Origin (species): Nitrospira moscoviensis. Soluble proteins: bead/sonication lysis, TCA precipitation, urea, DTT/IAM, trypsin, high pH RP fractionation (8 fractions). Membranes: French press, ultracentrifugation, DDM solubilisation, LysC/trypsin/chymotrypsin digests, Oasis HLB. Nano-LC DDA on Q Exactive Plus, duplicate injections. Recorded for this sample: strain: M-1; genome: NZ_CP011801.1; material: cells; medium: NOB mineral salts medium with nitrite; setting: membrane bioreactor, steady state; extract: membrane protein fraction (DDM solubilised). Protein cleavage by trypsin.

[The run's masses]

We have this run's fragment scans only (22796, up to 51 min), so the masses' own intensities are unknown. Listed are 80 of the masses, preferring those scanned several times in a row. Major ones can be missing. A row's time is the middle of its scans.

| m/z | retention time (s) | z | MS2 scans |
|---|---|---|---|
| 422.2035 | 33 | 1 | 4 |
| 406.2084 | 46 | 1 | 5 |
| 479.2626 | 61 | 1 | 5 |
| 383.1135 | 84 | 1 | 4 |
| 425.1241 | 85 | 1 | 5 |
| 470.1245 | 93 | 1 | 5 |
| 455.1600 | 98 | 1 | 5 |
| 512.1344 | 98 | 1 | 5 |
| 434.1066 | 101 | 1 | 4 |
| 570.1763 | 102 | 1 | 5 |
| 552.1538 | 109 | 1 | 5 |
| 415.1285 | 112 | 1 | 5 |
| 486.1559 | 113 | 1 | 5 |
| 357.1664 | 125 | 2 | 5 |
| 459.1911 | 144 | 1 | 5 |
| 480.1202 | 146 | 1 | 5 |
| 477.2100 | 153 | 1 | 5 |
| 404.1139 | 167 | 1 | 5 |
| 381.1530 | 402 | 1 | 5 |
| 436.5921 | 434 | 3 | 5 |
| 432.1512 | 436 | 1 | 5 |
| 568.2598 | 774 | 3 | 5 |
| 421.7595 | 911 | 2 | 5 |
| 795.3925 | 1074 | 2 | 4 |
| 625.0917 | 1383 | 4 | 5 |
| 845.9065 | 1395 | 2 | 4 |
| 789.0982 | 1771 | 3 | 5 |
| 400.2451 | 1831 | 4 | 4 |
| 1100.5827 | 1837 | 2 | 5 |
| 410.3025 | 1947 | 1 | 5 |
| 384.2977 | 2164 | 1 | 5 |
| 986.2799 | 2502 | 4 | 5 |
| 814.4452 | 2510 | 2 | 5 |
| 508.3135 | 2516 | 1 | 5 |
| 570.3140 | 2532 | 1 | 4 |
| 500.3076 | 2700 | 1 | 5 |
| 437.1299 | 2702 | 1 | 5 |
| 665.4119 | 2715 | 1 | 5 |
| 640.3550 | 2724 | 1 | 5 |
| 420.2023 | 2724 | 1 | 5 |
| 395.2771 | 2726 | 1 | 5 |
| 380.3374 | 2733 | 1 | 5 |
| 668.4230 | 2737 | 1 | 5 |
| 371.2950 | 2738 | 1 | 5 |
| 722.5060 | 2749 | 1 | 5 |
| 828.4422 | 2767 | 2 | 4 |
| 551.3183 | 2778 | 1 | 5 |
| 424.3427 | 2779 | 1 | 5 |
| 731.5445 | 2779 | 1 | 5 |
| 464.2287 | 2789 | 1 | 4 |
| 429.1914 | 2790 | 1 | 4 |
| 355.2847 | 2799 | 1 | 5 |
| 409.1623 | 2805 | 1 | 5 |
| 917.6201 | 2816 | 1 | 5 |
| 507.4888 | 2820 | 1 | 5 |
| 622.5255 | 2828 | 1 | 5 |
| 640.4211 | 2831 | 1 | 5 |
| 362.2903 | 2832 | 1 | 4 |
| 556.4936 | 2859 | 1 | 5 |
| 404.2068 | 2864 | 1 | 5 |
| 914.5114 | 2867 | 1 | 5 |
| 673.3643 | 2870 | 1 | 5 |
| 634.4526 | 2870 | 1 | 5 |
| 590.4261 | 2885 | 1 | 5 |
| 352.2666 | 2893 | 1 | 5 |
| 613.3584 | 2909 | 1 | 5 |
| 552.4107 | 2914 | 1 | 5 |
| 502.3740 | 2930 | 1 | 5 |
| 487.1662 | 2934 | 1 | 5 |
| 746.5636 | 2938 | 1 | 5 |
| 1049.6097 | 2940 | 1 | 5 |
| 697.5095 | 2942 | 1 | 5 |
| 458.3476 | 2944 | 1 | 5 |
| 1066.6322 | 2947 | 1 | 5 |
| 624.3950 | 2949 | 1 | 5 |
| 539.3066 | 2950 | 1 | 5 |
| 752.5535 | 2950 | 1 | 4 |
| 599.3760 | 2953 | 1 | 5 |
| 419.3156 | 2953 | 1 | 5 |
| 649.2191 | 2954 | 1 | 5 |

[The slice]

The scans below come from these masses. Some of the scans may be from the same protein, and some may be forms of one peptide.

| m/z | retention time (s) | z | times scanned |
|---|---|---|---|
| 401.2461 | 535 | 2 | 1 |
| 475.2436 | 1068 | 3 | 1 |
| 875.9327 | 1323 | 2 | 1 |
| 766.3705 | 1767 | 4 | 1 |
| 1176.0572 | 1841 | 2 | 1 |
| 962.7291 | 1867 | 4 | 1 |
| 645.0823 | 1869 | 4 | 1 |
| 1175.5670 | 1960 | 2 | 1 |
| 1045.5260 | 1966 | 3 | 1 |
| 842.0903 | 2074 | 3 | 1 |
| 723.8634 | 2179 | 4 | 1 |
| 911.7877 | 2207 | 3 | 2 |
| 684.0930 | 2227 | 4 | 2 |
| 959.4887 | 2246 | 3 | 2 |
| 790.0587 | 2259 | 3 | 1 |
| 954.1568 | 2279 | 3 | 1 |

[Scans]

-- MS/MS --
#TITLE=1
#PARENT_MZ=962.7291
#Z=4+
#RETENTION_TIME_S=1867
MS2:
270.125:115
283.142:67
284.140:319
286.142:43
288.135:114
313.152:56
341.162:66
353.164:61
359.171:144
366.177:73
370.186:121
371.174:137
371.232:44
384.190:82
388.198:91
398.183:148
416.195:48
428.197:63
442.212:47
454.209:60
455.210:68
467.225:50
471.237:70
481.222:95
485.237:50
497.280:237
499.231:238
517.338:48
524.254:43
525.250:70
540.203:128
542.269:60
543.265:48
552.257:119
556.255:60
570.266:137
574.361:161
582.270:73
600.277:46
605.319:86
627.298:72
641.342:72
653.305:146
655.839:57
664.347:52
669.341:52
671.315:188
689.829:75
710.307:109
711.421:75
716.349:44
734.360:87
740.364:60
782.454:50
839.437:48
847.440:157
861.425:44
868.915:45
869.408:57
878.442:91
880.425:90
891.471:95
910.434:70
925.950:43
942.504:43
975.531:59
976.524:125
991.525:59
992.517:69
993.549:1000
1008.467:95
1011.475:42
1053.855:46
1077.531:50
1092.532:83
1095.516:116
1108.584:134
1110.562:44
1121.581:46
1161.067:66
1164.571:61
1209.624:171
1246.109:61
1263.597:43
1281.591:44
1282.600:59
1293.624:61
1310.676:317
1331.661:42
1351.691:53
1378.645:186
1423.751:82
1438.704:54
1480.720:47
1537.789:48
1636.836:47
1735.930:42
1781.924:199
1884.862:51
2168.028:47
What it could be:
- AGTWTATPWSGAGLAVHTGEDPFNITTDPNAHGKEIK [45%]
- AGTWTATPWSGAGIAVHTGEDPFNITTDPNAHGKEIK [45%]
These differ only by I and L, which have the same mass.
Marked peaks (first sequence):
* 270.125 = int TW-H2O
* 283.142 = int PNA
* 284.140 = int PW
* 288.135 = int TW
* 341.162 = int WTA-H2O
* 353.164 = int PWS-H2O
* 359.171 = int WTA
* 371.174 = int PWS
* 371.232 = y3-H2O
* 388.198 = a4
* 398.183 = b4-H2O
* 416.195 = b4
* 428.197 = int PWSG
* 497.280 = y9^2
* 499.231 = b5-H2O
* 517.338 = y4
* 556.255 = int PWSGAG
* 570.266 = b6-H2O
* 574.361 = y5
* 605.319 = y11^2
* 655.839 = y12^2
* 671.315 = b7-H2O
* 711.421 = y6
* 782.454 = y7
* 891.471 = y16^2
* 975.531 = y9-H2O
* 976.524 = y9-NH3
* 993.549 = y9
* 1053.855 = y30^3
* 1092.532 = y20^2
* 1108.584 = y10
* 1161.067 = y21^2
* 1209.624 = y11
* 1246.109 = y23^2
* 1293.624 = y12-NH3
* 1310.676 = y12
* 1423.751 = y13
* 1438.704 = y28^2
* 1537.789 = y14
* 1781.924 = y16

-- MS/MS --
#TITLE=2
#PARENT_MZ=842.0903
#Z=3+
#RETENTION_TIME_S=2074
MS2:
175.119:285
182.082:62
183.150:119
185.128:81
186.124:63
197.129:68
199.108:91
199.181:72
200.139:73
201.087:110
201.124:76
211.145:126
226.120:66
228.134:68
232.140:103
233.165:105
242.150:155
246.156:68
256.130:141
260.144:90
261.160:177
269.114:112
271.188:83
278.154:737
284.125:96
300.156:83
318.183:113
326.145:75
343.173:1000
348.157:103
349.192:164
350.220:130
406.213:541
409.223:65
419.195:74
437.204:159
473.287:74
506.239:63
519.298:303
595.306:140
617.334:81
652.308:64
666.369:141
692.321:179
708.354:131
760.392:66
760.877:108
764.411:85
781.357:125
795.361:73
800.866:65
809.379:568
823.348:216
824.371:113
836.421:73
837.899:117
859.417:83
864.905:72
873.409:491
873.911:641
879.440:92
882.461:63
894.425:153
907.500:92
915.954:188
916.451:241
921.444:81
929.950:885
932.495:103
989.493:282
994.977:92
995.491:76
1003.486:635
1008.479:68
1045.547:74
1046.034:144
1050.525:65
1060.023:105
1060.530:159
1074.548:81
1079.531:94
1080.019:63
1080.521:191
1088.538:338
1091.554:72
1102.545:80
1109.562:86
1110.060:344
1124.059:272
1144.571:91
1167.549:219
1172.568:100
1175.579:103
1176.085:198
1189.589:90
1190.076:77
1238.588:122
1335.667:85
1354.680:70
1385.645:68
What it could be:
- RADYWMPLRPESDGALFLGAMK [99%]
Marked peaks:
* 183.150 = int PL-CO
* 185.128 = int AL
* 211.145 = int PL
* 233.165 = int LF-CO
* 242.150 = int GAL
* 260.144 = y2-H2O
* 261.160 = int LF
* 278.154 = y2
* 318.183 = int FLG
* 326.145 = b3-NH3
* 343.173 = b3
* 349.192 = y3
* 406.213 = y4
* 506.239 = b4
* 519.298 = y5
* 595.306 = b9^2
* 666.369 = y6
* 692.321 = b5
* 708.354 = b11^2
* 795.361 = a6
* 800.866 = b13-NH3^2
* 809.379 = b13^2
* 823.348 = b6
* 836.421 = p-NH3^3
* 837.899 = b14^2
* 864.905 = b15-NH3^2
* 873.409 = b15^2
* 873.911 = b15^2 isotope
* 907.500 = y9
* 921.444 = b16-NH3^2
* 929.950 = b16^2
* 994.977 = b17-NH3^2
* 1003.486 = b17^2
* 1060.023 = b18^2
* 1060.530 = b18^2 isotope
* 1079.531 = b19-H2O^2
* 1080.019 = b19-NH3^2
* 1088.538 = b19^2
* 1091.554 = y19^2
* 1109.562 = y11
* 1124.059 = b20^2
* 1172.568 = b9-NH3
* 1175.579 = y21-H2O^2
* 1176.085 = y21-NH3^2
* 1189.589 = b9
* 1238.588 = y12
* 1335.667 = y13

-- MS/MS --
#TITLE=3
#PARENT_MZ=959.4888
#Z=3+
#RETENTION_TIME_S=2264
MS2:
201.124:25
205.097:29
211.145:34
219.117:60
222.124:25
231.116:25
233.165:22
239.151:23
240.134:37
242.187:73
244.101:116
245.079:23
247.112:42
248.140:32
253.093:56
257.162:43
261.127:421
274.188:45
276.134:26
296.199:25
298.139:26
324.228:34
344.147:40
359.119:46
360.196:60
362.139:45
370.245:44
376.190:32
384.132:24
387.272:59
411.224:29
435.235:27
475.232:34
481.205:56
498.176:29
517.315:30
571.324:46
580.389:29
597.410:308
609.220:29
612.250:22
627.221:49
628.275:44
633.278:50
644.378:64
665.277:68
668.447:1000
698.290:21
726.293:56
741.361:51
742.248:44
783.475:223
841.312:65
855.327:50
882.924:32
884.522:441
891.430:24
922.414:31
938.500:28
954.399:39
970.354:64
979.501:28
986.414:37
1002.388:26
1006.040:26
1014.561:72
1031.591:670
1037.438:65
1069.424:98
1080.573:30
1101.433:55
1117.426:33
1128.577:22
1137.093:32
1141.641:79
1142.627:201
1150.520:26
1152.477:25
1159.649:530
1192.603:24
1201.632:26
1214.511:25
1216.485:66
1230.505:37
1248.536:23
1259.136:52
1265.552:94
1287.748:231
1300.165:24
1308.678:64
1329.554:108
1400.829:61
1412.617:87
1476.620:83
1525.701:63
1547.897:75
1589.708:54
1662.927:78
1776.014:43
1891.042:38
What it could be:
- IM[+15.9949]VDENMHDIDFLKQFTDAPILVR [99%]
Marked peaks:
* 211.145 = int PI
* 219.117 = int M[+15.9949]V-CO
* 242.187 = int LK
* 245.079 = int DE
* 247.112 = int M[+15.9949]V
* 248.140 = int QF-CO
* 253.093 = int HD
* 257.162 = y2-NH3
* 261.127 = b2
* 274.188 = y2
* 276.134 = int QF
* 296.199 = b3-CH4SO
* 324.228 = int PIL
* 344.147 = int VDE
* 359.119 = int DEN
* 360.196 = b3
* 362.139 = int M[+15.9949]VD
* 370.245 = y3-NH3
* 376.190 = int IDF
* 384.132 = int MHD
* 387.272 = y3
* 411.224 = b4-CH4SO
* 481.205 = int HDID
* 498.176 = int NMHD
* 517.315 = int FLKQ
* 571.324 = y10-H2O^2
* 580.389 = y5-NH3
* 597.410 = y5
* 644.378 = y11^2
* 665.277 = b11^2
* 668.447 = y6
* 783.475 = y7
* 884.522 = y8
* 922.414 = b8-CH4SO
* 986.414 = b8
* 1006.040 = y17-NH3^2
* 1014.561 = y17^2
* 1031.591 = y9
* 1037.438 = b9-CH4SO
* 1101.433 = b9
* 1128.577 = y19-NH3^2
* 1137.093 = y19^2
* 1141.641 = y10-H2O
* 1142.627 = y10-NH3
* 1150.520 = b10-CH4SO
* 1159.649 = y10
* 1192.603 = y20-H2O^2
* 1214.511 = b10
* 1259.136 = y21^2
* 1265.552 = b11-CH4SO
* 1287.748 = y11
* 1329.554 = b11
* 1400.829 = y12
* 1412.617 = b12-CH4SO
* 1476.620 = b12
* 1525.701 = b13-CH4SO
* 1547.897 = y13
* 1589.708 = b13
* 1662.927 = y14
* 1776.014 = y15
* 1891.042 = y16

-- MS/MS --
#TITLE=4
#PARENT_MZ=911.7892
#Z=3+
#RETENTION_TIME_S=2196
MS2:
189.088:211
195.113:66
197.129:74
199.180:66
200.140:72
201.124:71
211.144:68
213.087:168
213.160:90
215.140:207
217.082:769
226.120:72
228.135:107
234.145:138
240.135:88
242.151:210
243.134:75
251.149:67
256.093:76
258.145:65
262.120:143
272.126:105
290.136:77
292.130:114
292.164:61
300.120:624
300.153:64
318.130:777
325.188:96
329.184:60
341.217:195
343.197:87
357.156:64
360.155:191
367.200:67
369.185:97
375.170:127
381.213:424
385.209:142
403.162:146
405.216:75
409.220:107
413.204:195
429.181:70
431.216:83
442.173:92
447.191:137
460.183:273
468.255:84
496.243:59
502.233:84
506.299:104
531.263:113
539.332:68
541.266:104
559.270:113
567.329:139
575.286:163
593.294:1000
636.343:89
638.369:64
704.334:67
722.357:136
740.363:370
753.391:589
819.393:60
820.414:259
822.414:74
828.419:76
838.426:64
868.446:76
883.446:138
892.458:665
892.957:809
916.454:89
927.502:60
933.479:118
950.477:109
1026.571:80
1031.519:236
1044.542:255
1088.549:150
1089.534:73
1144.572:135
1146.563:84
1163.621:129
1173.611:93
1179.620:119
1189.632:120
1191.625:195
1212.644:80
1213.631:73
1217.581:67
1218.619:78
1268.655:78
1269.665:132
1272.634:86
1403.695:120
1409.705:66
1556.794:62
What it could be:
- TDTLQYLDPRDVVADYKFPDFSK [99%]
Marked peaks:
* 189.088 = a2
* 197.129 = int TL-H2O
* 213.087 = int DP
* 215.140 = int TL
* 217.082 = b2
* 234.145 = y2
* 242.151 = int LQ
* 290.136 = a3
* 292.130 = int QY
* 292.164 = int YK
* 300.120 = b3-H2O
* 318.130 = b3
* 325.188 = int TLQ-H2O
* 343.197 = int TLQ
* 360.155 = int FPD
* 381.213 = y3
* 385.209 = int DVVA
* 405.216 = int LQY
* 413.204 = b4-H2O
* 431.216 = b4
* 447.191 = int PDFS
* 468.255 = int PRDV
* 496.243 = y4
* 541.266 = b5-H2O
* 559.270 = b5
* 567.329 = int PRDVV
* 575.286 = y5-H2O
* 593.294 = y5
* 704.334 = b6-H2O
* 722.357 = y6-H2O
* 740.363 = y6
* 868.446 = y7
* 883.446 = y15-H2O^2
* 892.458 = y15^2
* 892.957 = y15^2 isotope
* 1031.519 = y8
* 1146.563 = y9
* 1217.581 = y10

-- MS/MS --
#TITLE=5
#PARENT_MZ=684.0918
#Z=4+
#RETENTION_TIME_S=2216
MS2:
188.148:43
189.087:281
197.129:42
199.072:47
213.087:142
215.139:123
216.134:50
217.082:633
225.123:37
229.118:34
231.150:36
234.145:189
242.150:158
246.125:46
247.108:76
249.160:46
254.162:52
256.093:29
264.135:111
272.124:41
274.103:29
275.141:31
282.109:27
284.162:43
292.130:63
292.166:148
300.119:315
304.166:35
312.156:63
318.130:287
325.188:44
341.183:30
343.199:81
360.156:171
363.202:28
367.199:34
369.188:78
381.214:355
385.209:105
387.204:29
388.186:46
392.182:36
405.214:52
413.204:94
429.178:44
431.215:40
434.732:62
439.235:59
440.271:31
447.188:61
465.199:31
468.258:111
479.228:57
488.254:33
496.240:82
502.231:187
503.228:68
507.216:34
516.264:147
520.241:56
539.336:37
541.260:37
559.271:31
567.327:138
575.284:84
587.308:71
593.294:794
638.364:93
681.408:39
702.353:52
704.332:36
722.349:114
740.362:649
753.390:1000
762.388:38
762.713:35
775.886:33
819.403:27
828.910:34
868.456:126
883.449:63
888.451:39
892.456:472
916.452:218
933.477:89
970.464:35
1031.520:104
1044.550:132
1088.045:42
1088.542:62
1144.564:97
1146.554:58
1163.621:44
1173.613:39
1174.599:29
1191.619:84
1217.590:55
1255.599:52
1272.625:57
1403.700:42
The same neutral mass as scan 4, at another charge and at about the same time. The peaks in common include scan 4's y4, y5, y6, y7, y8, y9, y10 and y15^2.
What it could be:
- TDTLQYLDPRDVVADYKFPDFSK [99%]
Marked peaks:
* 189.087 = a2
* 197.129 = int TL-H2O
* 199.072 = b2-H2O
* 213.087 = int DP
* 215.139 = int TL
* 216.134 = y2-H2O
* 217.082 = b2
* 229.118 = int LD
* 234.145 = y2
* 242.150 = int LQ
* 254.162 = int PR
* 264.135 = int QY-CO
* 292.130 = int QY
* 292.166 = int YK
* 300.119 = b3-H2O
* 318.130 = b3
* 325.188 = int TLQ-H2O
* 343.199 = int TLQ
* 360.156 = int FPD
* 363.202 = y3-H2O
* 369.188 = int DPR
* 381.214 = y3
* 385.209 = int DVVA
* 392.182 = int YLD
* 405.214 = int LQY
* 413.204 = b4-H2O
* 431.215 = b4
* 434.732 = y7^2
* 439.235 = int YKF
* 447.188 = int PDFS
* 468.258 = int PRDV
* 488.254 = int KFPD
* 496.240 = y4
* 516.264 = y8^2
* 520.241 = int QYLD
* 541.260 = b5-H2O
* 559.271 = b5
* 567.327 = int PRDVV
* 575.284 = y5-H2O
* 593.294 = y5
* 638.364 = int PRDVVA
* 704.332 = b6-H2O
* 740.362 = y6
* 868.456 = y7
* 883.449 = y15-H2O^2
* 892.456 = y15^2
* 1031.520 = y8
* 1088.045 = y18^2
* 1088.542 = y18^2 isotope
* 1146.554 = y9
* 1217.590 = y10

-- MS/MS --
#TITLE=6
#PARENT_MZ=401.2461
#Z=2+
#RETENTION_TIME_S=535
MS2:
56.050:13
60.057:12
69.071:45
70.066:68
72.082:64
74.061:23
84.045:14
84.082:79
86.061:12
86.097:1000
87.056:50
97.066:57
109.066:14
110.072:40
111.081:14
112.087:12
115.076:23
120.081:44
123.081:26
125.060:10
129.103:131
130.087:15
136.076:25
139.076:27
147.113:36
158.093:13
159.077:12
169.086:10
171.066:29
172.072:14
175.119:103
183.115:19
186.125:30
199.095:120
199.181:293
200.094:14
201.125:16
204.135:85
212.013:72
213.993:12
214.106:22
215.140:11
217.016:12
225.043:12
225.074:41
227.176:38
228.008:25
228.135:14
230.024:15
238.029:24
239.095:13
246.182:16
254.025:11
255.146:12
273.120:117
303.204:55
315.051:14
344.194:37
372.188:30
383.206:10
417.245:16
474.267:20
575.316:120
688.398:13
What it could be:
- IITGNVGK [98%]
Marked peaks:
* 72.082 = V immonium
* 74.061 = T immonium
* 84.082 = K-NH3 immonium
* 86.097 = L/I immonium
* 87.056 = N immonium
* 129.103 = y1-H2O
* 130.087 = y1-NH3
* 147.113 = y1
* 159.077 = int TG
* 172.072 = int GN
* 186.125 = y2-H2O
* 199.181 = a2
* 204.135 = y2
* 215.140 = int IT
* 227.176 = b2
* 273.120 = int TGN
* 303.204 = y3
* 372.188 = int TGNV
* 417.245 = y4
* 474.267 = y5
* 575.316 = y6
* 688.398 = y7

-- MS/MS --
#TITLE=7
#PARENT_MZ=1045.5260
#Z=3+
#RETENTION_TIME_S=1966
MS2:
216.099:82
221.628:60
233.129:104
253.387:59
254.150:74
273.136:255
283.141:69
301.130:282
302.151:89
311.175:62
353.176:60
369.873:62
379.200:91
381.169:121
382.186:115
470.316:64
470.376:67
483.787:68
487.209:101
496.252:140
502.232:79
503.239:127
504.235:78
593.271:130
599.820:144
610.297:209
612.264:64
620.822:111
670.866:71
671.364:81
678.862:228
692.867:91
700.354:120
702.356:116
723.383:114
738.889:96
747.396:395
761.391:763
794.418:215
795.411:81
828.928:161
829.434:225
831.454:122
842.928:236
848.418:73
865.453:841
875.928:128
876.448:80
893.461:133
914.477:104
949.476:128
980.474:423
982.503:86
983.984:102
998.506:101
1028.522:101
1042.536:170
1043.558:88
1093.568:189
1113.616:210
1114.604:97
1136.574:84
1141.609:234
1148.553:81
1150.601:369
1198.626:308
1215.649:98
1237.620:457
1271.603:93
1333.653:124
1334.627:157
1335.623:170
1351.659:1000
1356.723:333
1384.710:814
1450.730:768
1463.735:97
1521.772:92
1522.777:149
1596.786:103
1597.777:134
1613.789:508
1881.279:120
What it could be:
- [-17.0265]-QAVPLHREQVGWHYVNSGIDAALNGTYR [99%]
Marked peaks:
* 254.150 = a3
* 273.136 = int HY-CO
* 301.130 = int HY
* 379.200 = b4
* 381.169 = int GWH
* 487.209 = int WHY
* 496.252 = y4
* 593.271 = y5-NH3
* 599.820 = b11^2
* 610.297 = y5
* 692.867 = b12^2
* 723.383 = y6
* 761.391 = b13^2
* 794.418 = y7
* 842.928 = b14^2
* 848.418 = y8-NH3
* 865.453 = y8
* 875.928 = y16^2
* 914.477 = b8
* 949.476 = b16^2
* 980.474 = y9
* 983.984 = b17-H2O^2
* 1042.536 = b9
* 1093.568 = y10
* 1113.616 = a10
* 1141.609 = b10
* 1150.601 = y11
* 1198.626 = b11
* 1237.620 = y12
* 1333.653 = y13-H2O
* 1334.627 = y13-NH3
* 1335.623 = y13-NH3 isotope
* 1351.659 = y13
* 1356.723 = a12
* 1384.710 = b12
* 1450.730 = y14
* 1521.772 = b13
* 1522.777 = b13 isotope
* 1596.786 = y15-NH3
* 1597.777 = y15-NH3 isotope
* 1613.789 = y15

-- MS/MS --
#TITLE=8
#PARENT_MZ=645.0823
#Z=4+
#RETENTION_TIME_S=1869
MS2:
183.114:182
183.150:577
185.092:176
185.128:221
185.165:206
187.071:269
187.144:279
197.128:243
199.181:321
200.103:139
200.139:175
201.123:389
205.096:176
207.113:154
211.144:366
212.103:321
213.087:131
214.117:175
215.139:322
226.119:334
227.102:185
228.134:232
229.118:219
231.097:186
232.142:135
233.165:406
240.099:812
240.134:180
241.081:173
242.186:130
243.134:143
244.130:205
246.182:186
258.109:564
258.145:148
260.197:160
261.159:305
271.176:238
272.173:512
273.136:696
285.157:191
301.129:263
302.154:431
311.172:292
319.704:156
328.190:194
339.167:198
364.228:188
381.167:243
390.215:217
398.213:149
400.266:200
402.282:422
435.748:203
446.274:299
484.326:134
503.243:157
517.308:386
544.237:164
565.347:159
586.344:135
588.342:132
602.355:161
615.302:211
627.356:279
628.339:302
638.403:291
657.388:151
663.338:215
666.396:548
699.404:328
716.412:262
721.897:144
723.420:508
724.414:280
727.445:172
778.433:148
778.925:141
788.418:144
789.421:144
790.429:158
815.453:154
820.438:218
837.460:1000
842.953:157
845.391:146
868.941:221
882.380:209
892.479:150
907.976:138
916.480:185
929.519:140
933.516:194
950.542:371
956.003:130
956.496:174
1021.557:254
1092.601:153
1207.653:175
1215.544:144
What it could be:
- EQVGWHYVNSGIDAALNGTYRVK [90%]
Marked peaks:
* 240.099 = b2-H2O
* 240.134 = int SGI-H2O
* 241.081 = b2-NH3
* 246.182 = y2
* 258.109 = b2
* 258.145 = int SGI
* 285.157 = int QVG
* 339.167 = b3-H2O
* 381.167 = int GWH
* 402.282 = y3
* 565.347 = y4
* 666.396 = y5
* 723.420 = y6
* 820.438 = y7-NH3
* 837.460 = y7
* 882.380 = b7-H2O
* 933.516 = y8-NH3
* 950.542 = y8
* 1207.653 = y11

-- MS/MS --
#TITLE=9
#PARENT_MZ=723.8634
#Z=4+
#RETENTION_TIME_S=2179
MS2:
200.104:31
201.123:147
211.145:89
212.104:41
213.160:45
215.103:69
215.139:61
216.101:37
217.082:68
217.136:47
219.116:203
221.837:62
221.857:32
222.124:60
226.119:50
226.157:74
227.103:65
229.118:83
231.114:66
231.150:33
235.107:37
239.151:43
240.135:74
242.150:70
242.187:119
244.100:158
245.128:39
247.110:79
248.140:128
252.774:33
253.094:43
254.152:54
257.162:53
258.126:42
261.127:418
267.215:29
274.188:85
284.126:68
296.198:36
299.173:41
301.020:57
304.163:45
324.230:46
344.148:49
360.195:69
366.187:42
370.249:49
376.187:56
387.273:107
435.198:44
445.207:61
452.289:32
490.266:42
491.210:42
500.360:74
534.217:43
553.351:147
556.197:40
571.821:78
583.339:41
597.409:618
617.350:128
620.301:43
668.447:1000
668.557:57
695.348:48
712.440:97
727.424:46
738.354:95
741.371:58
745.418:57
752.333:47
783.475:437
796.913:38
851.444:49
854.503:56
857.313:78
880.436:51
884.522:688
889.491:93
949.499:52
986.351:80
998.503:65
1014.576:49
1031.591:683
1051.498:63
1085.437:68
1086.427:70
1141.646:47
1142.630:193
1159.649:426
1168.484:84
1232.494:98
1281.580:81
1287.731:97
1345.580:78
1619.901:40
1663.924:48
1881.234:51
Relative to scan 3, the neutral mass is about 15.98 Da heavier. Shared peaks include scan 3's y2, y3, y5, y6, y7, y8, y9 and y10.
What it could be:
- IM[+15.9949]VDENM[+15.9949]HDIDFLKQFTDAPILVR [99%]
Marked peaks:
* 201.123 = int DI-CO
* 211.145 = int PI
* 213.160 = int LV
* 215.103 = int VD
* 217.082 = int TD
* 219.116 = int M[+15.9949]V-CO
* 229.118 = int DI
* 242.187 = int LK
* 247.110 = int M[+15.9949]V
* 253.094 = int HD
* 257.162 = y2-NH3
* 261.127 = b2
* 274.188 = y2
* 284.126 = int DAP
* 296.198 = b3-CH4SO
* 324.230 = int PIL
* 344.148 = int VDE
* 360.195 = b3
* 370.249 = y3-NH3
* 376.187 = int IDF
* 387.273 = y3
* 500.360 = y4
* 571.821 = y10-NH3^2
* 597.409 = y5
* 668.447 = y6
* 783.475 = y7
* 884.522 = y8
* 1031.591 = y9
* 1141.646 = y10-H2O
* 1142.630 = y10-NH3
* 1159.649 = y10

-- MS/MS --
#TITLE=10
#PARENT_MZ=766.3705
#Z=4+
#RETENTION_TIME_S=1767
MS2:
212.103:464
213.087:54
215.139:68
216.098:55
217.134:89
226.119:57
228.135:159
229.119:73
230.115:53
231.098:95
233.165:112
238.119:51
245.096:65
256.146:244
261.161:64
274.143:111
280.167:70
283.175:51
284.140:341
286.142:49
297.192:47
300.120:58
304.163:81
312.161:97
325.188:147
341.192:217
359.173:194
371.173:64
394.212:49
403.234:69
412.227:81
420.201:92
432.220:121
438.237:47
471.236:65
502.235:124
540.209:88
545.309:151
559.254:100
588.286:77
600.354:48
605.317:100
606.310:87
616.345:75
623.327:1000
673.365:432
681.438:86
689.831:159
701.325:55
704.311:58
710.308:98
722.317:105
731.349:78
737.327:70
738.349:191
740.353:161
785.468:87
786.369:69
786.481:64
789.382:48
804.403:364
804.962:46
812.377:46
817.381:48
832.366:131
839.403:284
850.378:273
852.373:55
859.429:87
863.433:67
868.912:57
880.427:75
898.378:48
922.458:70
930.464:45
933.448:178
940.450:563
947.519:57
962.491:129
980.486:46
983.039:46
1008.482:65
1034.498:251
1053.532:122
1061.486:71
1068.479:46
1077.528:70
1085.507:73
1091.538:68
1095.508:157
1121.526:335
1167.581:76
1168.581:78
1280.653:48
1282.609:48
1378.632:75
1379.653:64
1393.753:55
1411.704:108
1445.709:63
What it could be:
- TATPWSGAGLAVHTGEDPFNITTDPNAHGK [45%]
- TATPWSGAGIAVHTGEDPFNITTDPNAHGK [45%]
These differ only by I and L, which have the same mass.
Marked peaks (first sequence):
* 216.098 = int SGA
* 274.143 = b3
* 312.161 = y6^2
* 341.192 = y3
* 359.173 = int PFN
* 371.173 = int PWS
* 412.227 = y4
* 420.201 = y8^2
* 471.236 = y13^3
* 606.310 = y6-NH3
* 623.327 = y6
* 701.325 = b7
* 738.349 = y7
* 817.381 = b17-H2O^2
* 839.403 = y8
* 930.464 = y27^3
* 940.450 = y9
* 1053.532 = y10
* 1167.581 = y11
* 1168.581 = y11 isotope
* 1411.704 = y13
* 1445.709 = y28^2

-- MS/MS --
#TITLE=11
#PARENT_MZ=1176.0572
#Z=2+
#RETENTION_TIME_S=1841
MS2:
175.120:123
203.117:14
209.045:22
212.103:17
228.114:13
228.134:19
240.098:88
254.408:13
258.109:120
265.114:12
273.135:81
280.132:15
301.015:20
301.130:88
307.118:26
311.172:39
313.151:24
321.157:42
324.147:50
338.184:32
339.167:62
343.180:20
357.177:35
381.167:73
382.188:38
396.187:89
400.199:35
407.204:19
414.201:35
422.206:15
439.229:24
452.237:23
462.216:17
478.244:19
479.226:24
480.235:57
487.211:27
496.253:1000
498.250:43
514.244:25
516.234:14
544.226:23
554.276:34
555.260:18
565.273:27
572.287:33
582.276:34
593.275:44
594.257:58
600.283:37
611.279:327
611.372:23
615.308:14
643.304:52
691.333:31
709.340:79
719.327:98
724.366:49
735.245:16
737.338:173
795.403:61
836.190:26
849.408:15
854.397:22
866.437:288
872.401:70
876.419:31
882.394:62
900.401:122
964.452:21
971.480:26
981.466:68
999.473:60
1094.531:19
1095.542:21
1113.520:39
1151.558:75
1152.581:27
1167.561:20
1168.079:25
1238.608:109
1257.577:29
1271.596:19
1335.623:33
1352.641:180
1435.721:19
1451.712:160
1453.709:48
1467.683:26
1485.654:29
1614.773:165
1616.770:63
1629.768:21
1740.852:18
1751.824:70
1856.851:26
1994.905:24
What it could be:
- EQVGWHYVNSGIDAALN[+0.9840]GTYR [99%]
Marked peaks:
* 175.120 = y1
* 228.134 = int QV
* 240.098 = b2-H2O
* 258.109 = b2
* 273.135 = int HY-CO
* 301.130 = int HY
* 321.157 = y2-NH3
* 324.147 = int WH
* 338.184 = y2
* 339.167 = b3-H2O
* 357.177 = b3
* 381.167 = int GWH
* 396.187 = b4-H2O
* 400.199 = int HYV
* 414.201 = b4
* 422.206 = y3-NH3
* 439.229 = y3
* 478.244 = y4-H2O
* 479.226 = y4-NH3
* 480.235 = int VGWH
* 487.211 = int WHY
* 496.253 = y4
* 514.244 = int HYVN
* 572.287 = a5
* 582.276 = b5-H2O
* 593.275 = y5-H2O
* 594.257 = y5-NH3
* 600.283 = b5
* 611.279 = y5
* 709.340 = a6
* 719.327 = b6-H2O
* 724.366 = y6
* 737.338 = b6
* 795.403 = y7
* 849.408 = y8-NH3
* 866.437 = y8
* 872.401 = a7
* 876.419 = y16^2
* 882.394 = b7-H2O
* 900.401 = b7
* 964.452 = y9-NH3
* 971.480 = a8
* 981.466 = y9
* 999.473 = b8
* 1094.531 = y10
* 1095.542 = y10 isotope
* 1113.520 = b9
* 1151.558 = y11
* 1167.561 = p-NH3^2
* 1238.608 = y12
* 1257.577 = b11
* 1335.623 = y13-NH3
* 1352.641 = y13
* 1451.712 = y14
* 1467.683 = b13-H2O
* 1485.654 = b13
* 1614.773 = y15
* 1740.852 = b16
* 1751.824 = y16
* 1994.905 = y18

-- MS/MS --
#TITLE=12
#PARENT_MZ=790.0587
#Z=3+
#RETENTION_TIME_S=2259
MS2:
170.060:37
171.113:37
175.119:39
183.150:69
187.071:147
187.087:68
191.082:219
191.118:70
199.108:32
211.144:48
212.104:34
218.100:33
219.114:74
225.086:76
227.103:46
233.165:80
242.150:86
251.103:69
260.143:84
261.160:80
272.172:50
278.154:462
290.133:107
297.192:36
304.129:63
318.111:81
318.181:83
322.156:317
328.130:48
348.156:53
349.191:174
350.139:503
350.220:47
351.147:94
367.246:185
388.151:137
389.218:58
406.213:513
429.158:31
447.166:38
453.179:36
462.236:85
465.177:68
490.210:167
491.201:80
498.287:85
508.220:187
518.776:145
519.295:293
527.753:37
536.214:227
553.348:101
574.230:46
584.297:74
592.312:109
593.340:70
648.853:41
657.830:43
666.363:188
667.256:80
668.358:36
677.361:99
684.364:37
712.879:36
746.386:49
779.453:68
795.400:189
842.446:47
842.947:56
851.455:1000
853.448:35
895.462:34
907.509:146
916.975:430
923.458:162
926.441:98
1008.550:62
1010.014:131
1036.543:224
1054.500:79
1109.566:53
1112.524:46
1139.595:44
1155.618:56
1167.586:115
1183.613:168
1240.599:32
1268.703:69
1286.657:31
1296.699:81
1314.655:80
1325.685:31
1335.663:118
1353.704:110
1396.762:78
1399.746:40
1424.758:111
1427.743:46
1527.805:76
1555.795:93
Against scan 2, this peptide measures about 156.09 Da lighter. The peaks in common include that scan's y2, y3, y4, y5, y6, y9, y11 and y13. Shifted by that mass: that scan's b4 to 350.139 (b3 here), b5 to 536.214 (b4 here), b6 to 667.256 (b5 here).
What it could be:
- ADYWMPLRPESDGALFLGAMK [99%]
Marked peaks:
* 171.113 = int LG
* 183.150 = int PL-CO
* 187.071 = b2
* 199.108 = int PE-CO
* 211.144 = int PL
* 227.103 = int PE
* 233.165 = int LF-CO
* 242.150 = int GAL
* 260.143 = y2-H2O
* 261.160 = int LF
* 278.154 = y2
* 318.181 = int FLG
* 349.191 = y3
* 350.139 = b3
* 367.246 = int PLR
* 389.218 = int GALF
* 406.213 = y4
* 465.177 = int DYW
* 498.287 = int MPLR
* 508.220 = a4
* 519.295 = y5
* 536.214 = b4
* 593.340 = int PLRPE
* 666.363 = y6
* 667.256 = b5
* 746.386 = y14^2
* 779.453 = y7
* 842.446 = y16-H2O^2
* 842.947 = y16-NH3^2
* 851.455 = y16^2
* 907.509 = y9
* 916.975 = y17^2
* 1010.014 = y18^2
* 1109.566 = y11
* 1335.663 = y13

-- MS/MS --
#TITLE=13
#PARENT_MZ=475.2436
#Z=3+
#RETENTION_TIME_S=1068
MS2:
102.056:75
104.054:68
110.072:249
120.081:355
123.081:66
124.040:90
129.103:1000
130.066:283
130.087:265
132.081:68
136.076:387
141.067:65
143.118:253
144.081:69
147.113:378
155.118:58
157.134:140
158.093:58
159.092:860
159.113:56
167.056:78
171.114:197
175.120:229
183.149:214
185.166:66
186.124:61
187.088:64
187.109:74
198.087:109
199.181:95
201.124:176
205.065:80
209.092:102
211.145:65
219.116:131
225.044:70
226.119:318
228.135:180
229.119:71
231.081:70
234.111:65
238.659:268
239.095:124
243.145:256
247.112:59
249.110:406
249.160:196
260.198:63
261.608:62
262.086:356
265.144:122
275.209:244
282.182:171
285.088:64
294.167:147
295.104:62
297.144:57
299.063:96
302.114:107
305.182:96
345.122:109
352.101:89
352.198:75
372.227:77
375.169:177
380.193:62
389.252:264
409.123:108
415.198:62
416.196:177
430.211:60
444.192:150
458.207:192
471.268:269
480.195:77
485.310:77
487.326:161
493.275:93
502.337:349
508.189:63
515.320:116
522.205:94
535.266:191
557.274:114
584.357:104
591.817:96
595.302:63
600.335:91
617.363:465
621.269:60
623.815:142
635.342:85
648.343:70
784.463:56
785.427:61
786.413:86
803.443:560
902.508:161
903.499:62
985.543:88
What it could be:
- LGGM[+15.9949]M[+15.9949]VWDLNKK [99%]
Marked peaks:
* 104.054 = M immonium
* 129.103 = y1-H2O
* 130.087 = y1-NH3
* 143.118 = a2
* 147.113 = y1
* 159.092 = W immonium
* 171.114 = b2
* 228.135 = b3
* 262.086 = int GGM[+15.9949]
* 275.209 = y2
* 352.101 = int GM[+15.9949]M[+15.9949]
* 372.227 = y3-NH3
* 375.169 = b4
* 389.252 = y3
* 409.123 = int GGM[+15.9949]M[+15.9949]
* 415.198 = int WDL
* 458.207 = b5-CH4SO
* 485.310 = y4-NH3
* 502.337 = y4
* 522.205 = b5
* 557.274 = b6-CH4SO
* 600.335 = y5-NH3
* 617.363 = y5
* 621.269 = b6
* 785.427 = y6-H2O
* 786.413 = y6-NH3
* 803.443 = y6
* 902.508 = y7
* 985.543 = y8-CH4SO

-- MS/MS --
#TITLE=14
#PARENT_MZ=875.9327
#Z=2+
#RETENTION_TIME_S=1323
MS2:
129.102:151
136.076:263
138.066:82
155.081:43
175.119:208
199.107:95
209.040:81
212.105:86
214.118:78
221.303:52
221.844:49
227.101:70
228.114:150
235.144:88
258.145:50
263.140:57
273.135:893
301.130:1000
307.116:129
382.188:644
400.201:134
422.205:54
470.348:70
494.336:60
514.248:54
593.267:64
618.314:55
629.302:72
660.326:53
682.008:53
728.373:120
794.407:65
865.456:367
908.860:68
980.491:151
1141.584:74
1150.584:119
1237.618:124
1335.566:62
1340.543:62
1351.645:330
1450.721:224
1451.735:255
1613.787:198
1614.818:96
Compared with scan 7, the neutral mass is about 1383.71 Da lighter. The peaks in common include that scan's y7, y8, y9, y11, y12, y13, y14 and y15.
What it could be:
- HYVNSGIDAALNGTYR [99%]
Marked peaks:
* 136.076 = Y immonium
* 175.119 = y1
* 214.118 = int VN
* 235.144 = int YV-CO
* 258.145 = int SGI
* 263.140 = int YV
* 273.135 = a2
* 301.130 = b2
* 382.188 = b3-H2O
* 400.201 = b3
* 422.205 = y3-NH3
* 514.248 = b4
* 593.267 = y5-NH3
* 794.407 = y7
* 865.456 = y8
* 980.491 = y9
* 1141.584 = b11
* 1150.584 = y11
* 1237.618 = y12
* 1351.645 = y13
* 1450.721 = y14
* 1451.735 = y14 isotope
* 1613.787 = y15

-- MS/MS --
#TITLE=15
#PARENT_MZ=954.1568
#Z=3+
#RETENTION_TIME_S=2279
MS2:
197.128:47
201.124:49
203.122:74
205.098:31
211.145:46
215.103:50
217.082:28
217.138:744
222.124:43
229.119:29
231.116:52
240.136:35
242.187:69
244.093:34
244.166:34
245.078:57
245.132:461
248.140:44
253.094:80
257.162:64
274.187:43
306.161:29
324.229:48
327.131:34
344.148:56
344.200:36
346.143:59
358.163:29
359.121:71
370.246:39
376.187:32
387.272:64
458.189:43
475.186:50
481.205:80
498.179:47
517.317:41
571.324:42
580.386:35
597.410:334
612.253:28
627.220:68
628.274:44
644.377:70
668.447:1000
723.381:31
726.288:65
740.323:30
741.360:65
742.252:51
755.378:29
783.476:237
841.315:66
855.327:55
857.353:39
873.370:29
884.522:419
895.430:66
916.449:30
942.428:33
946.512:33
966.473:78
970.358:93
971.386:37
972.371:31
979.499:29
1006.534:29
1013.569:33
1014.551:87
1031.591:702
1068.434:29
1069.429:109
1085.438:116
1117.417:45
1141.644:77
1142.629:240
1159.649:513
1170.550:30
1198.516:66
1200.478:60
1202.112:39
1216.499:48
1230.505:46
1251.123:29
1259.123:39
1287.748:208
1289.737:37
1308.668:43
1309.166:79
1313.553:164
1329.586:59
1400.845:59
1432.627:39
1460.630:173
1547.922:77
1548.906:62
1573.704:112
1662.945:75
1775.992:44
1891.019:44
Compared with scan 3, this peptide measures about 16.00 Da lighter. Shared peaks include scan 3's y11, y11^2, y12, y14, y15, y16, y17^2 and y21^2. Shifted by that mass: scan 3's b2 to 245.132, b3 to 344.200, b9 to 1085.438, b10 to 1198.516, b11 to 1313.553.
What it could be:
- IMVDENMHDIDFLKQFTDAPILVR [99%]
Marked peaks:
* 201.124 = int DI-CO
* 203.122 = int MV-CO
* 211.145 = int PI
* 215.103 = int VD
* 217.082 = int TD
* 217.138 = a2
* 229.119 = int DI
* 231.116 = int MV
* 242.187 = int LK
* 244.093 = int EN
* 245.078 = int DE
* 245.132 = b2
* 253.094 = int HD
* 257.162 = y2-NH3
* 274.187 = y2
* 324.229 = int PIL
* 344.148 = int VDE
* 344.200 = b3
* 346.143 = int MVD
* 359.121 = int DEN
* 370.246 = y3-NH3
* 376.187 = int IDF
* 387.272 = y3
* 458.189 = int VDEN
* 475.186 = int MVDE
* 481.205 = int HDID
* 498.179 = int NMHD
* 517.317 = int FLKQ
* 571.324 = y10-H2O^2
* 580.386 = y5-NH3
* 597.410 = y5
* 644.377 = y11^2
* 668.447 = y6
* 783.476 = y7
* 884.522 = y8
* 1013.569 = y9-H2O
* 1014.551 = y17^2
* 1031.591 = y9
* 1085.438 = b9
* 1141.644 = y10-H2O
* 1142.629 = y10-NH3
* 1159.649 = y10
* 1198.516 = b10
* 1259.123 = y21^2
* 1287.748 = y11
* 1308.668 = y22^2
* 1309.166 = y22^2 isotope
* 1313.553 = b11
* 1400.845 = y12
* 1432.627 = a12
* 1460.630 = b12
* 1573.704 = b13
* 1662.945 = y14
* 1775.992 = y15
* 1891.019 = y16

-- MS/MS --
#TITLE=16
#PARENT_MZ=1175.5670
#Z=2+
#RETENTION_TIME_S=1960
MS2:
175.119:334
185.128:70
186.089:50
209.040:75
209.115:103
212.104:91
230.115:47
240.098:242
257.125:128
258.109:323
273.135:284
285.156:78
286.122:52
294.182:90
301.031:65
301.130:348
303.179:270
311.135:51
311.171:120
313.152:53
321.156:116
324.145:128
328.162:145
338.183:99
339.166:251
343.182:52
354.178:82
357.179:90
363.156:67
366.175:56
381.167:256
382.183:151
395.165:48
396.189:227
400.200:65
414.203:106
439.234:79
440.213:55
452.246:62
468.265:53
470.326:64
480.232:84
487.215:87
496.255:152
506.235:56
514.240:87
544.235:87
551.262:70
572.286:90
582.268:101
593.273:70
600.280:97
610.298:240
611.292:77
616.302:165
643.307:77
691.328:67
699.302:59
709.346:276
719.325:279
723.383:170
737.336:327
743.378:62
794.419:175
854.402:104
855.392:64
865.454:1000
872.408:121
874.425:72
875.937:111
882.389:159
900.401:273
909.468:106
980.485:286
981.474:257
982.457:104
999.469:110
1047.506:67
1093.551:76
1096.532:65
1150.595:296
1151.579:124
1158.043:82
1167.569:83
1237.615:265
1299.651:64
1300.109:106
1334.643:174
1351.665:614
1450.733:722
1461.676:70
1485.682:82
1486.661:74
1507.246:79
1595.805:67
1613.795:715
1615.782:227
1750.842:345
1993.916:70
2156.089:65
Relative to scan 11, the neutral mass is about 0.98 Da lighter. The peaks in common include scan 11's b6, b7, b8, b13, y1, y2, y3 and y4. Shifted by that mass: scan 11's y5 to 610.298, y6 to 723.383, y7 to 794.419, y8 to 865.454, y9 to 980.485.
What it could be:
- EQVGWHYVNSGIDAALNGTYR [99%]
Marked peaks:
* 175.119 = y1
* 185.128 = int AL
* 230.115 = a2
* 240.098 = b2-H2O
* 258.109 = b2
* 273.135 = int HY-CO
* 285.156 = int QVG
* 301.130 = int HY
* 321.156 = y2-NH3
* 324.145 = int WH
* 338.183 = y2
* 339.166 = b3-H2O
* 357.179 = b3
* 381.167 = int GWH
* 396.189 = b4-H2O
* 400.200 = int HYV
* 414.203 = b4
* 439.234 = y3
* 496.255 = y4
* 514.240 = int HYVN
* 544.235 = int GWHY
* 572.286 = a5
* 582.268 = b5-H2O
* 593.273 = y5-NH3
* 600.280 = b5
* 610.298 = y5
* 709.346 = a6
* 719.325 = b6-H2O
* 723.383 = y6
* 737.336 = b6
* 794.419 = y7
* 865.454 = y8
* 872.408 = a7
* 875.937 = y16^2
* 882.389 = b7-H2O
* 900.401 = b7
* 980.485 = y9
* 981.474 = b8-H2O
* 982.457 = b8-NH3
* 999.469 = b8
* 1093.551 = y10
* 1150.595 = y11
* 1237.615 = y12
* 1334.643 = y13-NH3
* 1351.665 = y13
* 1450.733 = y14
* 1485.682 = b13
* 1595.805 = y15-H2O
* 1613.795 = y15
* 1750.842 = y16

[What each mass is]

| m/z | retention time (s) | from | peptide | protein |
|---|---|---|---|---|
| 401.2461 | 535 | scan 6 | IITGNVGK | Putative Nitrite oxidoreductase, alpha subunit (A0A0K2GJY5) |
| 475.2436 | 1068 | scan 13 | LGGM[+15.9949]M[+15.9949]VWDLNKK | Putative Nitrite oxidoreductase, alpha subunit (A0A0K2GJY5) |
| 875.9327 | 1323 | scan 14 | HYVNSGIDAALNGTYR | Putative Nitrite oxidoreductase, alpha subunit (A0A0K2GJY5) |
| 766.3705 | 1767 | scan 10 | TATPWSGAGLAVHTGEDPFNITTDPNAHGK (I or L uncertain) | Putative Nitrite oxidoreductase, alpha subunit (A0A0K2GJY5) |
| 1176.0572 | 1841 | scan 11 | EQVGWHYVNSGIDAALN[+0.9840]GTYR | Putative Nitrite oxidoreductase, alpha subunit (A0A0K2GJY5) |
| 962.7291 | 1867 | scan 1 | AGTWTATPWSGAGLAVHTGEDPFNITTDPNAHGKEIK (I or L uncertain) | Putative Nitrite oxidoreductase, alpha subunit (A0A0K2GJY5) |
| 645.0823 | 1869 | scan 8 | EQVGWHYVNSGIDAALNGTYRVK | Putative Nitrite oxidoreductase, alpha subunit (A0A0K2GJY5) |
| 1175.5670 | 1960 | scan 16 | EQVGWHYVNSGIDAALNGTYR | Putative Nitrite oxidoreductase, alpha subunit (A0A0K2GJY5) |
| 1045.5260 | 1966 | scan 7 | [-17.0265]-QAVPLHREQVGWHYVNSGIDAALNGTYR | Putative Nitrite oxidoreductase, alpha subunit (A0A0K2GJY5) |
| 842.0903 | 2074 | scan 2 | RADYWMPLRPESDGALFLGAMK | Putative Nitrite oxidoreductase, alpha subunit (A0A0K2GJY5) |
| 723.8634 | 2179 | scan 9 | IM[+15.9949]VDENM[+15.9949]HDIDFLKQFTDAPILVR | Putative Nitrite oxidoreductase, alpha subunit (A0A0K2GJY5) |
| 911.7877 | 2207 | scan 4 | TDTLQYLDPRDVVADYKFPDFSK | Putative Nitrite oxidoreductase, alpha subunit (A0A0K2GJY5) |
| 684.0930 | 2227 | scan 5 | TDTLQYLDPRDVVADYKFPDFSK | Putative Nitrite oxidoreductase, alpha subunit (A0A0K2GJY5) |
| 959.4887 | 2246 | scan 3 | IM[+15.9949]VDENMHDIDFLKQFTDAPILVR | Putative Nitrite oxidoreductase, alpha subunit (A0A0K2GJY5) |
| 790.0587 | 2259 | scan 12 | ADYWMPLRPESDGALFLGAMK | Putative Nitrite oxidoreductase, alpha subunit (A0A0K2GJY5) |
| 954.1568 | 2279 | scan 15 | IMVDENMHDIDFLKQFTDAPILVR | Putative Nitrite oxidoreductase, alpha subunit (A0A0K2GJY5) |

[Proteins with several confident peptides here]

- Scans 1, 2, 3, 4, 5, 6, 7, 8, 9, 10, 11, 12, 13, 14, 15 and 16: 12 peptides of Putative Nitrite oxidoreductase, alpha subunit (NITMOv2_4538, A0A0K2GJY5). These scans cover residues 344-412, 429-470, 548-555 and 569-605 of its 1145 residues.